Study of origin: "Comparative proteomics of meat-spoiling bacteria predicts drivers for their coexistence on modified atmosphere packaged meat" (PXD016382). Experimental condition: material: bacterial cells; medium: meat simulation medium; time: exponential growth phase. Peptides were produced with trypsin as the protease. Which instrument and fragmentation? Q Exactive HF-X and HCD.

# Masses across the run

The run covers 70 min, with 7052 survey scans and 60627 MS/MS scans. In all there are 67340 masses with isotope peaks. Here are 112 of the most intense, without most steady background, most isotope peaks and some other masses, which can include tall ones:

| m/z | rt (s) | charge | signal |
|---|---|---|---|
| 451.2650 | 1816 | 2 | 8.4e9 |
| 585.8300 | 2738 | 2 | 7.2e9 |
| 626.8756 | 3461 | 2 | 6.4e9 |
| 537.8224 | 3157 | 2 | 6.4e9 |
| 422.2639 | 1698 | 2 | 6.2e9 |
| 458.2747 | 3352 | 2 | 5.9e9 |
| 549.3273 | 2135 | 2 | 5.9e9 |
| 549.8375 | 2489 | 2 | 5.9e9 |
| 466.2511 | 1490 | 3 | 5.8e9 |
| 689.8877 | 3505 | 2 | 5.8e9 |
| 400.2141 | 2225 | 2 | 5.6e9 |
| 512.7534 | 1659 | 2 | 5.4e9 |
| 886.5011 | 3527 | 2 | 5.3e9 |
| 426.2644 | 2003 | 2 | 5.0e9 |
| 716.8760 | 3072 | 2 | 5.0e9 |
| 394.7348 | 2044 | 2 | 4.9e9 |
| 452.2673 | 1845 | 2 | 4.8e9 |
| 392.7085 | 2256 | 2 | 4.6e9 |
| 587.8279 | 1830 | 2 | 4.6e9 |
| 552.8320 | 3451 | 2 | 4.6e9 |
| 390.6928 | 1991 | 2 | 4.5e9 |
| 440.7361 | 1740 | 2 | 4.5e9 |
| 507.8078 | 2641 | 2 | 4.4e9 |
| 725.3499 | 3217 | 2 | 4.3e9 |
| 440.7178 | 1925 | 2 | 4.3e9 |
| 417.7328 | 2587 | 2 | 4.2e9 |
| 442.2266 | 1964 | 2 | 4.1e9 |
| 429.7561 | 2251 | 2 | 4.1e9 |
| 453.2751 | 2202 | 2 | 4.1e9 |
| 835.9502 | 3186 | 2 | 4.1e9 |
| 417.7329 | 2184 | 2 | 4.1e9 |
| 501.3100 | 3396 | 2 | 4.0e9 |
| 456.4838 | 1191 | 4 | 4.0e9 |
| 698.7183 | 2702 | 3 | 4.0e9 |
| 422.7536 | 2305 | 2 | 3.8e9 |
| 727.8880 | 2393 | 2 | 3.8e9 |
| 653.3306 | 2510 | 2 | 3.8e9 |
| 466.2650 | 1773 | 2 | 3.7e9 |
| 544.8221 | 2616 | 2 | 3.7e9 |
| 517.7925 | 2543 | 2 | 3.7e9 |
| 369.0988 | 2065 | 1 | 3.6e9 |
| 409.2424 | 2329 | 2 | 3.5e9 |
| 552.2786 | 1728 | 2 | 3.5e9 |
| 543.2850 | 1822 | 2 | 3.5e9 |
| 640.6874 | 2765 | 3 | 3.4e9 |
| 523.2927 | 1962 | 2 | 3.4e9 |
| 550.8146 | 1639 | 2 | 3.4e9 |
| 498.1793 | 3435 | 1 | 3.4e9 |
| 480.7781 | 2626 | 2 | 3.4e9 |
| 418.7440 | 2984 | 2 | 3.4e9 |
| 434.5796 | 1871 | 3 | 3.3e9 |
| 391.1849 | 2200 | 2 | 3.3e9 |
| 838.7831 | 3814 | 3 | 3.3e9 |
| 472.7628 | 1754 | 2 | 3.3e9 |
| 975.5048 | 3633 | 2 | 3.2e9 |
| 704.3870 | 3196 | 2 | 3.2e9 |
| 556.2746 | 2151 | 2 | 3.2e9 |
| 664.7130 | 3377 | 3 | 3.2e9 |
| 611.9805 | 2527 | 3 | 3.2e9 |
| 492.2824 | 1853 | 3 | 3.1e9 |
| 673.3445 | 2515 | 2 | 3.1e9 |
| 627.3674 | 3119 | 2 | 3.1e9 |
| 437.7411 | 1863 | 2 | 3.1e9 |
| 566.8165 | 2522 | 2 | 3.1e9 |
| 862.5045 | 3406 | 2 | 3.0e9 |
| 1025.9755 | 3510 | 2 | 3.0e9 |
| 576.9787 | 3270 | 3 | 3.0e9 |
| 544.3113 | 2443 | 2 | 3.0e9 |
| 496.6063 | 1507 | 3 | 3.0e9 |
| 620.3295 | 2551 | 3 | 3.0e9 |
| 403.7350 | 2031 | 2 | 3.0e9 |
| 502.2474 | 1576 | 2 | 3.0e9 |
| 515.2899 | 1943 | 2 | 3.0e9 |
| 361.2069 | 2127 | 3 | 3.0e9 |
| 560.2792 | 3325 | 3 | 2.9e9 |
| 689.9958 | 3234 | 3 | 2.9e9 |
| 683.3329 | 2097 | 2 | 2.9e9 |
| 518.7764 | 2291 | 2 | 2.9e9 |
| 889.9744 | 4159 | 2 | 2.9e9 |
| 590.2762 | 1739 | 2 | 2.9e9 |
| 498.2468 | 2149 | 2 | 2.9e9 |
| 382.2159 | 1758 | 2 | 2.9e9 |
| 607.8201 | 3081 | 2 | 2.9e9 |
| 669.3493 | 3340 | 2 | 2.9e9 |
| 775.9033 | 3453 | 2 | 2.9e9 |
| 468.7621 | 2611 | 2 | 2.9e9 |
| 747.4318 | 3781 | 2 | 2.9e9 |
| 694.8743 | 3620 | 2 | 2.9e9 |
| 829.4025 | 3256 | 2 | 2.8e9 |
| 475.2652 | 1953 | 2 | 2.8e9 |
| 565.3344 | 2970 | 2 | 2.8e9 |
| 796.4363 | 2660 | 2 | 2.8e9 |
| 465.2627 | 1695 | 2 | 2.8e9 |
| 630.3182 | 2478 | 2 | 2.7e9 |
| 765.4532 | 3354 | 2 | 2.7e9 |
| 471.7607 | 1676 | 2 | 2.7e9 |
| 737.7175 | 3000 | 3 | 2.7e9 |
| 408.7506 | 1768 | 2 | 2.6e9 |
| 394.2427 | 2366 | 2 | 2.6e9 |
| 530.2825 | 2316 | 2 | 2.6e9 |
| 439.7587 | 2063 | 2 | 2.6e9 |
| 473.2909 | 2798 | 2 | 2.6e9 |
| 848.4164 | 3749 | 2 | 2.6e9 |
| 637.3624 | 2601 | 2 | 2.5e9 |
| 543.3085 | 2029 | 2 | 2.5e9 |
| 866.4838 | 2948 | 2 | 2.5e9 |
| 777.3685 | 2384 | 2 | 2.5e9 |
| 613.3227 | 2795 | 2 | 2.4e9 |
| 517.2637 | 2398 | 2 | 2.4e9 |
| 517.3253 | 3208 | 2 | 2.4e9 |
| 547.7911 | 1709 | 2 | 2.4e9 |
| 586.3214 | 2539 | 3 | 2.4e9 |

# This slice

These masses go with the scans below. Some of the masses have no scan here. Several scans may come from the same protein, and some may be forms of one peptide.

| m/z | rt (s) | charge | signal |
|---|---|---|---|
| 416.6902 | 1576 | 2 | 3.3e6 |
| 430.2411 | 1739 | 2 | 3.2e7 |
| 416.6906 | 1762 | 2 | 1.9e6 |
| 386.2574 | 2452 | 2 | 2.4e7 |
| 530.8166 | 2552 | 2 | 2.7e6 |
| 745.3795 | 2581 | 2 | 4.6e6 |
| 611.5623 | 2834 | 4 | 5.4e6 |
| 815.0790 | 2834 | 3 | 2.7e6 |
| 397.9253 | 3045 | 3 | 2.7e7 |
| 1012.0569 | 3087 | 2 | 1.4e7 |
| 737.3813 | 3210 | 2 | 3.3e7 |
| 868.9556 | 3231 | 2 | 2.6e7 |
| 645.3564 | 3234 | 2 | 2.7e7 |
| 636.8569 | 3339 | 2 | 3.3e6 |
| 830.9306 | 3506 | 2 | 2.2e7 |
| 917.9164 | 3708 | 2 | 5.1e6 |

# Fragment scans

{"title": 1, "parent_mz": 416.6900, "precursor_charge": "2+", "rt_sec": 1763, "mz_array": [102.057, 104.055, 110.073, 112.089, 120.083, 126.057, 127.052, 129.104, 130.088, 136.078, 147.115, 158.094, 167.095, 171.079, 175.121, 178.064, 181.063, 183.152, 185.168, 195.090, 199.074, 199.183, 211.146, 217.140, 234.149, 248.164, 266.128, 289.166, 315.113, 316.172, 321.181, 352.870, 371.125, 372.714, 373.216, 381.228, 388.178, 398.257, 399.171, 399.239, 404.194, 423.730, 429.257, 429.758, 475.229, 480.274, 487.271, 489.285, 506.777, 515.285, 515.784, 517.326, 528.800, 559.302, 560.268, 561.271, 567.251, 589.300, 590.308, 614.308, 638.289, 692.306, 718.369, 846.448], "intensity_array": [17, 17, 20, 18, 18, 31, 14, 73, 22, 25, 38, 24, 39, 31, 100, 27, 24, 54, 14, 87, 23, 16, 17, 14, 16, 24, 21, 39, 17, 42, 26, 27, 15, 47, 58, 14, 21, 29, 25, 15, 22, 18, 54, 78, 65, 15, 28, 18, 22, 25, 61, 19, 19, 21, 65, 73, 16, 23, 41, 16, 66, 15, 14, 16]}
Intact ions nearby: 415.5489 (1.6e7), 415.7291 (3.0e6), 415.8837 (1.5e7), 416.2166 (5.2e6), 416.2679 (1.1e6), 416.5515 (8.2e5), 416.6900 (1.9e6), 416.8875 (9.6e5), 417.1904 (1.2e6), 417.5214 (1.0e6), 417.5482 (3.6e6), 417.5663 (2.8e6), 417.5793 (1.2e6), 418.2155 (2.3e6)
Matched peaks: 147.115 = y1 +K | 234.149 = y2 +S | 321.181 = y3 +S | 130.088 = y1-17 | 104.055 = imm. M | 110.073 = imm. H
Shortlist: {"MDHQSSK": 0.80, "something else": 0.20}

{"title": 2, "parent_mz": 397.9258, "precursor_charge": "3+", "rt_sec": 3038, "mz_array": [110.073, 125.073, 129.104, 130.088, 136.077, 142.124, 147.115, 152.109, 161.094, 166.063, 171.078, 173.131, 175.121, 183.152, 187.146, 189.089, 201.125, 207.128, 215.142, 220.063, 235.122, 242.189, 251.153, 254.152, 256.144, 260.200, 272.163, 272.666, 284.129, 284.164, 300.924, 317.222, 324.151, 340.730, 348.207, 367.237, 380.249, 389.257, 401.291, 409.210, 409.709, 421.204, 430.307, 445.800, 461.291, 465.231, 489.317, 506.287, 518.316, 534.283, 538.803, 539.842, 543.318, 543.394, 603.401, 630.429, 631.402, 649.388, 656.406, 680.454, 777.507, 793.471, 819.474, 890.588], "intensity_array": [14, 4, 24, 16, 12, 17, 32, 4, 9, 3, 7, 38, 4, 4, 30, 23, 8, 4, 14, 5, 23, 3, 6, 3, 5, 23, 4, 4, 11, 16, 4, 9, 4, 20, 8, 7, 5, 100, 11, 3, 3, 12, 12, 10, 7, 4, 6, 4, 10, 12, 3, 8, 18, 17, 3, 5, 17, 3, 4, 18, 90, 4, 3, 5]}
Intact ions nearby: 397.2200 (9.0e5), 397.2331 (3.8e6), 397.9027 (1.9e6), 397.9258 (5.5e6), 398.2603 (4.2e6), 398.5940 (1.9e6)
Matched peaks: 147.115 = y1 +K | 260.200 = y2 +I | 317.222 = y3 +G | 430.307 = y4 +I | 543.394 = y5 +L | 680.454 = y6 +H | 340.730 = y6(2+) | 777.507 = y7 +P | 389.257 = y7(2+) | 890.588 = y8 +L | 445.800 = y8(2+) | 489.317 = y9(2+) +S | 539.842 = y10(2+) +T | 215.142 = b2 +IT | 129.104 = y1-18 | 130.088 = y1-17 | 242.189 = y2-18 | 284.164 = b3-18 | 187.146 = a2 | 161.094 = internal-TS-28 | 171.078 = internal-TS-18 | 173.131 = internal-SL-28 | 189.089 = internal-TS | 201.125 = internal-SL | 207.128 = internal-PH-28 | 235.122 = internal-PH | 251.153 = internal-HL | 348.207 = internal-LPH | 461.291 = internal-LPHL | 518.316 = internal-PHLIG | 631.402 = internal-PHLIGI | 110.073 = imm. H
Shortlist: {"ITSLPHLIGIK": 0.99}

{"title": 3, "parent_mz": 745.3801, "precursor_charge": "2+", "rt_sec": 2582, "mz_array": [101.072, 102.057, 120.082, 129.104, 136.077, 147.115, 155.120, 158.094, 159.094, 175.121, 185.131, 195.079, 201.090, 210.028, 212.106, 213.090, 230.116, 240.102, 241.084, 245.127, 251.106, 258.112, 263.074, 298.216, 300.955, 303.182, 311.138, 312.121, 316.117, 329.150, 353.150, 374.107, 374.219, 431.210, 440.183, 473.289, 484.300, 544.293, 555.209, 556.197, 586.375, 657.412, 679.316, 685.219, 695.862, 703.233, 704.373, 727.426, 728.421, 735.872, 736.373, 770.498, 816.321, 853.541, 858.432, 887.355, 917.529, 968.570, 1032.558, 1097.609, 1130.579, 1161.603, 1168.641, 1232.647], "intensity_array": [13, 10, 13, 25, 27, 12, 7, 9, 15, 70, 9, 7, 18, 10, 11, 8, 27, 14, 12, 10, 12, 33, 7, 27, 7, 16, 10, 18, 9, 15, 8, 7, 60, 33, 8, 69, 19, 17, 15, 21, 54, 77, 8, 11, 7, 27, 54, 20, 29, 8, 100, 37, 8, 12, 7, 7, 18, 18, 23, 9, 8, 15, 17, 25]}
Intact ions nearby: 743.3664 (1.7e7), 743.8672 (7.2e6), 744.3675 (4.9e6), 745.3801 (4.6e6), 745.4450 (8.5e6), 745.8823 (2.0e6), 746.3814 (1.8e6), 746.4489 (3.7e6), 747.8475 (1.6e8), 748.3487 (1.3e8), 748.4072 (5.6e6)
Matched peaks: 175.121 = y1 +R | 303.182 = y2 +Q | 374.219 = y3 +A | 473.289 = y4 +V | 586.375 = y5 +I | 657.412 = y6 +A | 770.498 = y7 +L | 917.529 = y8 +M(ox) | 1032.558 = y9 +D | 1161.603 = y10 +E | 1232.647 = y11 +A | 258.112 = b2 +QE | 329.150 = b3 +A | 158.094 = y1-17 | 853.541 = y8-64 | 968.570 = y9-64 | 1097.609 = y10-64 | 1168.641 = y11-64 | 240.102 = b2-18 | 241.084 = b2-17 | 311.138 = b3-18 | 312.121 = b3-17 | 440.183 = b4-18 | 555.209 = b5-18 | 556.197 = b5-17 | 703.233 = b6-17 | 816.321 = b7-17 | 887.355 = b8-17 | 101.072 = a1 | 230.116 = a2 | 736.373 = parent-18(2+) | 185.131 = internal-LA | 201.090 = internal-EA | 263.074 = internal-DM(ox) | 298.216 = internal-LAI | 316.117 = internal-AED | 102.057 = imm. E
Shortlist: {"QEAEDM(ox)LAIVAQR": 0.99}

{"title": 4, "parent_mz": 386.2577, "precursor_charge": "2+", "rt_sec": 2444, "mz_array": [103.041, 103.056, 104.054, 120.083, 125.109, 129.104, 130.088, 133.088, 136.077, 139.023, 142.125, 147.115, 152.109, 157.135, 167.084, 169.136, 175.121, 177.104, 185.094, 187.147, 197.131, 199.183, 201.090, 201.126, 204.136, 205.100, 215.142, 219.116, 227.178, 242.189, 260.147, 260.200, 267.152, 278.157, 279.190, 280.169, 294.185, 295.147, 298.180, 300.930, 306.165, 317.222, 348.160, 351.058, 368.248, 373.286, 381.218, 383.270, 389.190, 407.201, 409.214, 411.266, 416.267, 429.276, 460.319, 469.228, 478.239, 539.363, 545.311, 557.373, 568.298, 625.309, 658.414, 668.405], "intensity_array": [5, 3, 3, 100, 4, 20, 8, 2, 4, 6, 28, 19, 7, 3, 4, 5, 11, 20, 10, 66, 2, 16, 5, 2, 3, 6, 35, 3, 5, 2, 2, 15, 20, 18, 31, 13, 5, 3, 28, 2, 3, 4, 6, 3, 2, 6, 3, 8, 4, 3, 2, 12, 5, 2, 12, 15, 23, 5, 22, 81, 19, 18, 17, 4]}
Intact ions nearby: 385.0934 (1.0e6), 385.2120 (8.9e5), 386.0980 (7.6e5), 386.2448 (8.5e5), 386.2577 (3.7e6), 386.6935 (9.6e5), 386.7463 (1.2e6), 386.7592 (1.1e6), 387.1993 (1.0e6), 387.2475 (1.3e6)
Matched peaks: 147.115 = y1 +K | 260.200 = y2 +L | 373.286 = y3 +I | 460.319 = y4 +S | 557.373 = y5 +P | 279.190 = y5(2+) | 215.142 = b2 +IT | 129.104 = y1-18 | 130.088 = y1-17 | 242.189 = y2-18 | 539.363 = y5-18 | 197.131 = b2-18 | 294.185 = b3-18 | 381.218 = b4-18 | 187.147 = a2 | 280.169 = internal-PSI-18 | 298.180 = internal-PSI | 411.266 = internal-PSIL
Shortlist: {"ITPSILK": 0.99}

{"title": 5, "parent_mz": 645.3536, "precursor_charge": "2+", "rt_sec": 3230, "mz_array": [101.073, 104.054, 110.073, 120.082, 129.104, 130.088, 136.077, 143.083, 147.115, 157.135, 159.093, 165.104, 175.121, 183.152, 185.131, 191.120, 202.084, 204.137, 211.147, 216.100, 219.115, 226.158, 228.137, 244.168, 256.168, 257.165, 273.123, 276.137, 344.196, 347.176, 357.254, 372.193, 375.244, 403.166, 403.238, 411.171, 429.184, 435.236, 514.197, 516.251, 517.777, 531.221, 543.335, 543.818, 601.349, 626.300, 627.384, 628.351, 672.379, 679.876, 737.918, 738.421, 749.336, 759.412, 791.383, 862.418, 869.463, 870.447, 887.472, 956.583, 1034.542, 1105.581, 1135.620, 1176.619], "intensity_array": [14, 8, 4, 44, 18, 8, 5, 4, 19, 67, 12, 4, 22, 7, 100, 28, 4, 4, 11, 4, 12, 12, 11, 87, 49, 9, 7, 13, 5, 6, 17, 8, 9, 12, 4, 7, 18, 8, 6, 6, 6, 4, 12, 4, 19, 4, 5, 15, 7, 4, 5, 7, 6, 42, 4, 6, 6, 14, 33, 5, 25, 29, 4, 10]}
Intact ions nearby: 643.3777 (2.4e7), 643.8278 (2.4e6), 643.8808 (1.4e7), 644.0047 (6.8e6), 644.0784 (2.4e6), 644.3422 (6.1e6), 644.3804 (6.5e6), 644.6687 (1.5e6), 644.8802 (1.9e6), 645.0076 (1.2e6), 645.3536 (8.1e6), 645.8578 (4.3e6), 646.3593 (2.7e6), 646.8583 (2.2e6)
Matched peaks: 147.115 = y1 +K | 244.168 = y2 +P | 357.254 = y3 +L | 543.335 = y4 +W | 672.379 = y5 +E | 759.412 = y6 +S | 887.472 = y7 +Q | 1034.542 = y8 +F | 517.777 = y8(2+) | 1105.581 = y9 +A | 1176.619 = y10 +A | 185.131 = b2 +LA | 256.168 = b3 +A | 403.238 = b4 +F | 129.104 = y1-18 | 130.088 = y1-17 | 226.158 = y2-18 | 869.463 = y7-18 | 870.447 = y7-17 | 435.236 = y7-18(2+) | 157.135 = a2 | 375.244 = a4 | 143.083 = internal-AA | 183.152 = internal-LP-28 | 191.120 = internal-AF-28 | 211.147 = internal-LP | 216.100 = internal-QS | 219.115 = internal-AF | 276.137 = internal-FQ | 347.176 = internal-AFQ | 403.166 = internal-SEW | 516.251 = internal-SEWL | 101.073 = imm. Q | 120.082 = imm. F | 159.093 = imm. W
Shortlist: {"LAAFQSEWLPK": 0.99}

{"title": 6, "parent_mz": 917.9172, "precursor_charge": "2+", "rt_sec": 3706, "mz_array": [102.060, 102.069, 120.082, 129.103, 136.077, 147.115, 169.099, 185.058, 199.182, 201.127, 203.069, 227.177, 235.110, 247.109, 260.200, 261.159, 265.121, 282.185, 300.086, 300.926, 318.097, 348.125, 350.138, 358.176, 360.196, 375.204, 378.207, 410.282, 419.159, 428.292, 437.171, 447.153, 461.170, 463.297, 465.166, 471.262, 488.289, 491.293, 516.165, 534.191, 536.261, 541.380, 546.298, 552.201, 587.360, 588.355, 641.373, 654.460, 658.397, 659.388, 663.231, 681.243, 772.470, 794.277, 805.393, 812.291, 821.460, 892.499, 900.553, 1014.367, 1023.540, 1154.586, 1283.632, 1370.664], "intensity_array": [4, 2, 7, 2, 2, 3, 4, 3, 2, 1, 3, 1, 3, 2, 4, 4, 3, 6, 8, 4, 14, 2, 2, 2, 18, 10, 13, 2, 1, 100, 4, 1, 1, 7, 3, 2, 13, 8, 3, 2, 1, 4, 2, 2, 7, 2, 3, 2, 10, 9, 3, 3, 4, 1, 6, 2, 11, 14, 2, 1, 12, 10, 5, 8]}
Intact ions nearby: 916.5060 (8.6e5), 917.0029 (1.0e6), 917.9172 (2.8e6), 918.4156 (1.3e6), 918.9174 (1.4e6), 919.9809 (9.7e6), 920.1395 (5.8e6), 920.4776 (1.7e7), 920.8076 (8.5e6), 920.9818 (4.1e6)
Matched peaks: 147.115 = y1 +K | 261.159 = y3 +GG | 375.204 = y4 +N | 488.289 = y5 +L | 587.360 = y6 +V | 658.397 = y7 +A | 821.460 = y8 +Y | 892.499 = y9 +A | 1023.540 = y10 +M | 1154.586 = y11 +M | 1283.632 = y12 +E | 1370.664 = y13 +S | 203.069 = b2 +DS | 318.097 = b3 +D | 465.166 = b4 +F | 552.201 = b5 +S | 681.243 = b6 +E | 812.291 = b7 +M | 1014.367 = b9 +MA | 129.103 = y1-18 | 358.176 = y4-17 | 471.262 = y5-17 | 641.373 = y7-17 | 185.058 = b2-18 | 300.086 = b3-18 | 447.153 = b4-18 | 534.191 = b5-18 | 663.231 = b6-18 | 794.277 = b7-18 | 437.171 = a4 | 235.110 = internal-FS | 348.125 = internal-SEM | 350.138 = internal-SDF | 120.082 = imm. F | 136.077 = imm. Y
Shortlist: {"DSDFSEMMAYAVLNGGK": 0.99}

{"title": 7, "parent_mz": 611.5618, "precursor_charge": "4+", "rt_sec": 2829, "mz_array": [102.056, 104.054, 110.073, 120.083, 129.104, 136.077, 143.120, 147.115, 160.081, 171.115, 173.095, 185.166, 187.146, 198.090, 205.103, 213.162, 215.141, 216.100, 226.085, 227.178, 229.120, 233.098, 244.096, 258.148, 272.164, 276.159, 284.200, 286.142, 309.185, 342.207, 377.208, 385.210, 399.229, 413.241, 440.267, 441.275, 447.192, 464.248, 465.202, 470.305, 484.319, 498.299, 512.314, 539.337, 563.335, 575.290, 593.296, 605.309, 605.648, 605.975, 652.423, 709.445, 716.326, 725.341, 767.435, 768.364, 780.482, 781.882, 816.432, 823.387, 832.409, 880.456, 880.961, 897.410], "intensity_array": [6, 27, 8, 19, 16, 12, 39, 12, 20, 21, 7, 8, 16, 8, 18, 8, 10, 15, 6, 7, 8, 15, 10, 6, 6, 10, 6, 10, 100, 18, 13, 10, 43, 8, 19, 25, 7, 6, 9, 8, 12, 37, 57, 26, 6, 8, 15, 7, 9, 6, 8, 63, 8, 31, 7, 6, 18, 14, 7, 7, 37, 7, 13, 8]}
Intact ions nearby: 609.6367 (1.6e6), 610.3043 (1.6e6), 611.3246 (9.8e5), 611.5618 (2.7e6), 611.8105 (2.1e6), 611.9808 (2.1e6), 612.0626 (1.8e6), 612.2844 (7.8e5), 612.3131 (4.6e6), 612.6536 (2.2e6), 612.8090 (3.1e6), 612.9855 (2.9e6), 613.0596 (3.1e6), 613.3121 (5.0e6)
Matched peaks: 147.115 = y1 +K | 440.267 = y4 +GHV | 539.337 = y5 +V | 652.423 = y6 +L | 709.445 = y7 +G | 780.482 = y8 +A | 413.241 = y12(3+) | 233.098 = b2 +MT | 129.104 = y1-18 | 205.103 = a2 | 102.056 = imm. E | 104.054 = imm. M | 110.073 = imm. H | 136.077 = imm. Y
Shortlist: {"MTNESLYHTEIENTAGLVGHVK": 0.90}

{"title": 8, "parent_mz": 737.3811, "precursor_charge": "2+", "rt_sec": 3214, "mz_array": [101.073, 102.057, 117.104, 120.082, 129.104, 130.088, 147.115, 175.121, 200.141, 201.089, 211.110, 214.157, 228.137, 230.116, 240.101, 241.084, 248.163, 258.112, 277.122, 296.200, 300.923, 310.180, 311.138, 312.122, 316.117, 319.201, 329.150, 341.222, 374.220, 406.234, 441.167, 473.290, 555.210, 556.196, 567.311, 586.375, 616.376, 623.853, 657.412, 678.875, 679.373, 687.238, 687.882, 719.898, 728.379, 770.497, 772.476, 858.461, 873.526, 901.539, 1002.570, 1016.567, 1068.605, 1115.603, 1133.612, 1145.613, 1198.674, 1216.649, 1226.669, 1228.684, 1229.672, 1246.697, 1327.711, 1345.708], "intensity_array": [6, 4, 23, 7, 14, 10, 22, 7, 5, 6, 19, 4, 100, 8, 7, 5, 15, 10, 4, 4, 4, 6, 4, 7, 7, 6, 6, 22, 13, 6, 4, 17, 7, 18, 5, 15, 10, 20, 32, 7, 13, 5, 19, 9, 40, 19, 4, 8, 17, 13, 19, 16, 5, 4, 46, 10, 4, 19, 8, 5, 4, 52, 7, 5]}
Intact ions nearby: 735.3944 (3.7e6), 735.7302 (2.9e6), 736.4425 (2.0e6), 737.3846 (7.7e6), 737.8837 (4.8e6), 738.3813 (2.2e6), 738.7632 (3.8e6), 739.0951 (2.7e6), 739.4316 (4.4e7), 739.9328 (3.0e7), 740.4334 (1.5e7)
Against scan 3, this peptide measures about 16.00 Da lighter. The peaks in common include that scan's b2, b3, y1, y3, y4, y5, y6 and y7. Moved by the same mass: scan 3's y8 to 901.539, y9 to 1016.567, y10 to 1145.613, y11 to 1216.649.
Matched peaks: 175.121 = y1 +R | 374.220 = y3 +AQ | 473.290 = y4 +V | 586.375 = y5 +I | 657.412 = y6 +A | 770.497 = y7 +L | 901.539 = y8 +M | 1016.567 = y9 +D | 1145.613 = y10 +E | 1216.649 = y11 +A | 258.112 = b2 +QE | 329.150 = b3 +A | 240.101 = b2-18 | 241.084 = b2-17 | 311.138 = b3-18 | 312.122 = b3-17 | 441.167 = b4-17 | 555.210 = b5-18 | 556.196 = b5-17 | 687.238 = b6-17 | 101.073 = a1 | 230.116 = a2 | 728.379 = parent-18(2+) | 316.117 = internal-AED | 102.057 = imm. E
Shortlist: {"QEAEDMLAIVAQR": 0.99}

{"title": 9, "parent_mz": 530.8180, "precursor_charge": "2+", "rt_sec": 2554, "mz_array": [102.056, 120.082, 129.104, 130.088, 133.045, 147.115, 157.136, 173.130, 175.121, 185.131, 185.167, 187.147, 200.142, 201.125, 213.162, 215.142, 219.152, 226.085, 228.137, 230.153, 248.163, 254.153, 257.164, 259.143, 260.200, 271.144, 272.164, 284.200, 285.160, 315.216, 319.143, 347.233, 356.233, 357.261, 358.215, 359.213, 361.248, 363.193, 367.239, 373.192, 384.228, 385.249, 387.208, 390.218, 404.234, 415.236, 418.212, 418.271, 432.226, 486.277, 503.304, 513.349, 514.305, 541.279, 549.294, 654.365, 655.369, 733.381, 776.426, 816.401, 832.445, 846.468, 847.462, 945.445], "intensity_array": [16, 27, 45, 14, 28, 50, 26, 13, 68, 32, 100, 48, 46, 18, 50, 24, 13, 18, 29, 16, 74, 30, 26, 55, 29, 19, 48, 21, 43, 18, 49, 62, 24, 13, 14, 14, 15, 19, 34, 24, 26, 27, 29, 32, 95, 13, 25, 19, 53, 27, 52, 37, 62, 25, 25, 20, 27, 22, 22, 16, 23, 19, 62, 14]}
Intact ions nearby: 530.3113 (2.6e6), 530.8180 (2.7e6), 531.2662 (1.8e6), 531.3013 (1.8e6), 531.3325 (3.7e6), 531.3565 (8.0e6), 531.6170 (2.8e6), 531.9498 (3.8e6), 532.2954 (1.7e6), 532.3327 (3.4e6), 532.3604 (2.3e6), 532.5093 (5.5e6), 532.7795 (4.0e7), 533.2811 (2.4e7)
Matched peaks: none made
Shortlist: none found

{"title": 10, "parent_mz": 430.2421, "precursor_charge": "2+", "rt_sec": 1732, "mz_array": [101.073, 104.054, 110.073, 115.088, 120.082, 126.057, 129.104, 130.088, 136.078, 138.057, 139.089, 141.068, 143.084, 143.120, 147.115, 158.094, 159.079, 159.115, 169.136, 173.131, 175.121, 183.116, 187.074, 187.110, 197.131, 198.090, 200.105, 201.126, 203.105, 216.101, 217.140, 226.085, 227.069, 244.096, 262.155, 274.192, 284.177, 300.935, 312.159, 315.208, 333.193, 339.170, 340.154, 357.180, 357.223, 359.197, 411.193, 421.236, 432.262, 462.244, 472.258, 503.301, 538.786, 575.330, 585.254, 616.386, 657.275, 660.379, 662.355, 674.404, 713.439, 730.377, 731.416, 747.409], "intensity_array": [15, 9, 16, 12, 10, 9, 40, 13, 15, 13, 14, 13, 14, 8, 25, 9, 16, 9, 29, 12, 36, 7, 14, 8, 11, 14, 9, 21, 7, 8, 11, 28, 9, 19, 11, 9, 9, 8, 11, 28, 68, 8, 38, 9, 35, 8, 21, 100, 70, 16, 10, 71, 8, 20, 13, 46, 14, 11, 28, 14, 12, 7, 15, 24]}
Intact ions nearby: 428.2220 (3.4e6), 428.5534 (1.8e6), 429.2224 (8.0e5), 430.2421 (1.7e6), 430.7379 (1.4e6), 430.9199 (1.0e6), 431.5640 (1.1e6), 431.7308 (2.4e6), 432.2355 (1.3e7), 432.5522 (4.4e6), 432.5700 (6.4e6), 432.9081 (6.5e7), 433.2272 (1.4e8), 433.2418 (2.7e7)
Matched peaks: 175.121 = y1 +R | 262.155 = y2 +S | 333.193 = y3 +A | 432.262 = y4 +V | 503.301 = y5 +A | 616.386 = y6 +L | 731.416 = y7 +D | 244.096 = b2 +QD | 357.180 = b3 +L | 158.094 = y1-17 | 226.085 = b2-18 | 227.069 = b2-17 | 339.170 = b3-18 | 340.154 = b3-17 | 411.193 = b4-17 | 101.073 = a1 | 216.101 = a2 | 421.236 = parent-18(2+) | 141.068 = internal-AS-18 | 159.079 = internal-AS
Shortlist: {"QDLAVASR": 0.99}

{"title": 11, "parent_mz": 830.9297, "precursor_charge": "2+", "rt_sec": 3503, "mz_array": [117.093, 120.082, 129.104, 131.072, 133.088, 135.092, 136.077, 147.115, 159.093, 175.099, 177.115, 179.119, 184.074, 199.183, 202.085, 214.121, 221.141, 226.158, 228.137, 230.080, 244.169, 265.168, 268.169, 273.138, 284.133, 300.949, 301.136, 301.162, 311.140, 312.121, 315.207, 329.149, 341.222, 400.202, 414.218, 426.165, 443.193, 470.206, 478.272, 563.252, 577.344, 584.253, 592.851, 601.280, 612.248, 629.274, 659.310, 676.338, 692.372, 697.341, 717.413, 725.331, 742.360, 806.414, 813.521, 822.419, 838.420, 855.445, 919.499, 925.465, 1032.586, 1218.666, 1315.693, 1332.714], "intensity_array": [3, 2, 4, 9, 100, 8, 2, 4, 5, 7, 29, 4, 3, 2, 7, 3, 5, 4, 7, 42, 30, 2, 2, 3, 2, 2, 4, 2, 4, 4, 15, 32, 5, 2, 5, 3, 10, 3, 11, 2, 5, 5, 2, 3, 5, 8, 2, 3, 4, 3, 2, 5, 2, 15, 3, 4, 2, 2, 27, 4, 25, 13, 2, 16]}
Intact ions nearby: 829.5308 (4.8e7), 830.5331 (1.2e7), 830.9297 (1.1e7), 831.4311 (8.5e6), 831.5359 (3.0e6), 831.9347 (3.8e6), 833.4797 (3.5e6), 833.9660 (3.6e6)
Matched peaks: 147.115 = y1 +K | 244.169 = y2 +P | 315.207 = y3 +A | 478.272 = y4 +Y | 577.344 = y5 +V | 692.372 = y6 +D | 806.414 = y7 +N | 919.499 = y8 +L | 1032.586 = y9 +L | 1218.666 = y10 +W | 1332.714 = y11 +N | 230.080 = b2 +ND | 329.149 = b3 +V | 443.193 = b4 +N | 629.274 = b5 +W | 742.360 = b6 +L | 855.445 = b7 +L | 129.104 = y1-18 | 226.158 = y2-18 | 1315.693 = y11-17 | 311.140 = b3-18 | 312.121 = b3-17 | 426.165 = b4-17 | 612.248 = b5-17 | 725.331 = b6-17 | 838.420 = b7-17 | 202.085 = a2 | 601.280 = a5 | 822.419 = parent-17(2+) | 214.121 = internal-VN | 228.137 = internal-LN | 273.138 = internal-NW-28 | 301.136 = internal-NW | 341.222 = internal-LLN | 400.202 = internal-VNW | 414.218 = internal-NWL | 136.077 = imm. Y | 159.093 = imm. W
Shortlist: {"NDVNWLLNDVYAPK": 0.99}

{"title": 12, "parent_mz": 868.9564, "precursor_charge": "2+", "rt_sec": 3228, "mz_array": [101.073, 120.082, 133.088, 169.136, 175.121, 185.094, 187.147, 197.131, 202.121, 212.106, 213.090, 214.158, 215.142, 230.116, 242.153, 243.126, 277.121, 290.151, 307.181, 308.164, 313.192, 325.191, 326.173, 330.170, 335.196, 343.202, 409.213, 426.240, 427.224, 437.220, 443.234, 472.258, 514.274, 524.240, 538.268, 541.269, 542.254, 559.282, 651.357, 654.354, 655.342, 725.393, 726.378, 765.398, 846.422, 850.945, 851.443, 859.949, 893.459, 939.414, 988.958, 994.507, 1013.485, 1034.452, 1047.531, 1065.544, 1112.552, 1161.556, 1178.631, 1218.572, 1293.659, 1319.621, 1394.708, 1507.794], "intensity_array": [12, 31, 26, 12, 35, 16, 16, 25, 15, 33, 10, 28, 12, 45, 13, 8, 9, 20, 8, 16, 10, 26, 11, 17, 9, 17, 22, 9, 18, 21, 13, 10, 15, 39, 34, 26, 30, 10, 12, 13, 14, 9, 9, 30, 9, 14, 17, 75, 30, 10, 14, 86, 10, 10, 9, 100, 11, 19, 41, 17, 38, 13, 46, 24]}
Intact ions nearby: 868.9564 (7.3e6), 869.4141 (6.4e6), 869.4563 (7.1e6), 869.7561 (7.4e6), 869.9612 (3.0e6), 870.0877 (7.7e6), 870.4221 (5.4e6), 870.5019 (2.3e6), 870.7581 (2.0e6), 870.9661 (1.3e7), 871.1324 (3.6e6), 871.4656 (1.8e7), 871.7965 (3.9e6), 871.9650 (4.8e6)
Matched peaks: 175.121 = y1 +R | 290.151 = y2 +D | 437.220 = y3 +F | 538.268 = y4 +T | 651.357 = y5 +L | 765.398 = y6 +N | 893.459 = y7 +Q | 994.507 = y8 +T | 1065.544 = y9 +A | 1178.631 = y10 +L | 1293.659 = y11 +D | 1394.708 = y12 +T | 1507.794 = y13 +L | 230.116 = b2 +QT | 343.202 = b3 +L | 559.282 = b5 +TD | 1047.531 = y9-18 | 212.106 = b2-18 | 213.090 = b2-17 | 325.191 = b3-18 | 326.173 = b3-17 | 426.240 = b4-18 | 427.224 = b4-17 | 541.269 = b5-18 | 542.254 = b5-17 | 654.354 = b6-18 | 655.342 = b6-17 | 725.393 = b7-18 | 726.378 = b7-17 | 101.073 = a1 | 202.121 = a2 | 859.949 = parent-18(2+) | 187.147 = internal-TL-28 | 197.131 = internal-TL-18 | 215.142 = internal-TL | 330.170 = internal-LTD | 120.082 = imm. F
Shortlist: {"QTLTDLATQNLTFDR": 0.99}

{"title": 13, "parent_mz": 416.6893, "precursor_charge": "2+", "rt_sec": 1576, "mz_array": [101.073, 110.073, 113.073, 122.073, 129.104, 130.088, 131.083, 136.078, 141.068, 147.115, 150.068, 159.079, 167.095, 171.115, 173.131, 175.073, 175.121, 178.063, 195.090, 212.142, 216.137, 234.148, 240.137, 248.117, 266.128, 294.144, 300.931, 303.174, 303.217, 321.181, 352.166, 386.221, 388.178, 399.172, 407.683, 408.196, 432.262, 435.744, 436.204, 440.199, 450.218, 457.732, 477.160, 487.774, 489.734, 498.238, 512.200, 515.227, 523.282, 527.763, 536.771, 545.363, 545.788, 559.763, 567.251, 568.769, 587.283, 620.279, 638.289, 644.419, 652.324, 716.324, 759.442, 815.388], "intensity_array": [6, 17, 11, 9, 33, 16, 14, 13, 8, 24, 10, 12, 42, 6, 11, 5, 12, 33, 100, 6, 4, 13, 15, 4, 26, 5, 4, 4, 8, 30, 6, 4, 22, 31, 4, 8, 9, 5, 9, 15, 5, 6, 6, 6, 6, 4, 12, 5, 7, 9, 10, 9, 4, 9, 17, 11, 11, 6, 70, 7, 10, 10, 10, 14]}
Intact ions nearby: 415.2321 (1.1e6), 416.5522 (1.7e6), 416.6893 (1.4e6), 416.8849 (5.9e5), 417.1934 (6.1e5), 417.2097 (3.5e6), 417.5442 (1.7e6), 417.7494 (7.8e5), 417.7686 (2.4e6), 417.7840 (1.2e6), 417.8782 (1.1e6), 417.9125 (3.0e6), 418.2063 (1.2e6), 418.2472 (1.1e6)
Matched peaks: 147.115 = y1 +K | 234.148 = y2 +S | 321.181 = y3 +S | 512.200 = b4 | 129.104 = y1-18 | 130.088 = y1-17 | 216.137 = y2-18 | 407.683 = parent-18(2+) | 110.073 = imm. H
Shortlist: {"MDHQSSK": 0.90}

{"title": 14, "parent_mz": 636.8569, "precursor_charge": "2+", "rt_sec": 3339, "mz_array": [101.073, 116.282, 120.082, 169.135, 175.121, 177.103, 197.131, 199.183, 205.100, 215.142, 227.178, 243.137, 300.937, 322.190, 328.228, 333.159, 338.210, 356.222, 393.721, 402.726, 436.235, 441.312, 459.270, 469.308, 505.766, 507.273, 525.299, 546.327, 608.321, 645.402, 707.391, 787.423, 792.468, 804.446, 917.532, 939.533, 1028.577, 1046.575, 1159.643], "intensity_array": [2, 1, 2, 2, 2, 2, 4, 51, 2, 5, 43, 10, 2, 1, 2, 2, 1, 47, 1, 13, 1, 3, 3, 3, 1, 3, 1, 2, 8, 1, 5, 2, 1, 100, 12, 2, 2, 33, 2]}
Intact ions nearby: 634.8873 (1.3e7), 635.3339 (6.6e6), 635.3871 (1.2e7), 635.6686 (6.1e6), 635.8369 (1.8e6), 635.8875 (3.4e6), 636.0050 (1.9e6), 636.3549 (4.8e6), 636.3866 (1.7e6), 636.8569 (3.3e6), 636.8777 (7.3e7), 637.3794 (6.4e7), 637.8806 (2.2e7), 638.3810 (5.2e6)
Matched peaks: 546.327 = y5 | 645.402 = y6 +V | 792.468 = y7 +F | 939.533 = y8 +F | 205.100 = b2 +GF | 333.159 = b3 +Q | 525.299 = y9-18(2+) | 177.103 = a2 | 101.073 = imm. Q | 120.082 = imm. F
Shortlist: {"GFQFFVTAQVK isolated at M+1": 0.70, "something else": 0.30}

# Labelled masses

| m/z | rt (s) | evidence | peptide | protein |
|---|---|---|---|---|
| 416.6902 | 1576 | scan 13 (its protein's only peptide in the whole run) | MDHQSSK | murT (rests on one peptide) |
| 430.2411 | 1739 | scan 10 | QDLAVASR | Polyprenyl synthetase family protein (A0AB35G090) |
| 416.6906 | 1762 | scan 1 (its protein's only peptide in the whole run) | MDHQSSK (uncertain) | murT, if the peptide is right (rests on one peptide) |
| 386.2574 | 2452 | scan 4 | ITPSILK | Polyprenyl synthetase family protein (A0AB35G090) |
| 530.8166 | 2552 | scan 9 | unknown | - |
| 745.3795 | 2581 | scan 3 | QEAEDM(ox)LAIVAQR | OsmC family protein (A0AB35FW16) |
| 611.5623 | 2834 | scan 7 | MTNESLYHTEIENTAGLVGHVK | OsmC family protein (A0AB35FW16) |
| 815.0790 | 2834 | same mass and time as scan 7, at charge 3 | MTNESLYHTEIENTAGLVGHVK | OsmC family protein (A0AB35FW16) |
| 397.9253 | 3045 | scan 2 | ITSLPHLIGIK | Polyprenyl synthetase family protein (A0AB35G090) |
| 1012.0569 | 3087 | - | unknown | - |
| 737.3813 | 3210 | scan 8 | QEAEDMLAIVAQR | OsmC family protein (A0AB35FW16) |
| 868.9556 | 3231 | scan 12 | QTLTDLATQNLTFDR | Polyprenyl synthetase family protein (A0AB35G090) |
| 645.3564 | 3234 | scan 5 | LAAFQSEWLPK | Polyprenyl synthetase family protein (A0AB35G090) |
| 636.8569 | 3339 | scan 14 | GFQFFVTAQVK isolated at M+1 (uncertain) | OsmC family protein (A0AB35FW16), if the peptide is right |
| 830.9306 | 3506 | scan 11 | NDVNWLLNDVYAPK | Polyprenyl synthetase family protein (A0AB35G090) |
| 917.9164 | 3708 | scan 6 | DSDFSEMMAYAVLNGGK | Polyprenyl synthetase family protein (A0AB35G090) |

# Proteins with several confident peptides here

- Scans 2, 4, 5, 6, 10, 11 and 12: 7 peptides of Polyprenyl synthetase family protein (KII88_06935, A0AB35G090). These scans cover residues 4-14, 21-45, 63-69, 177-190, 254-264 and 279-293 of its 307 residues.
- Scans 3, 7 and 8: 2 peptides of OsmC family protein (KII88_00260, A0AB35FW16). These scans cover residues 1-22 and 105-117 of its 142 residues. Scan 14 may belong here too.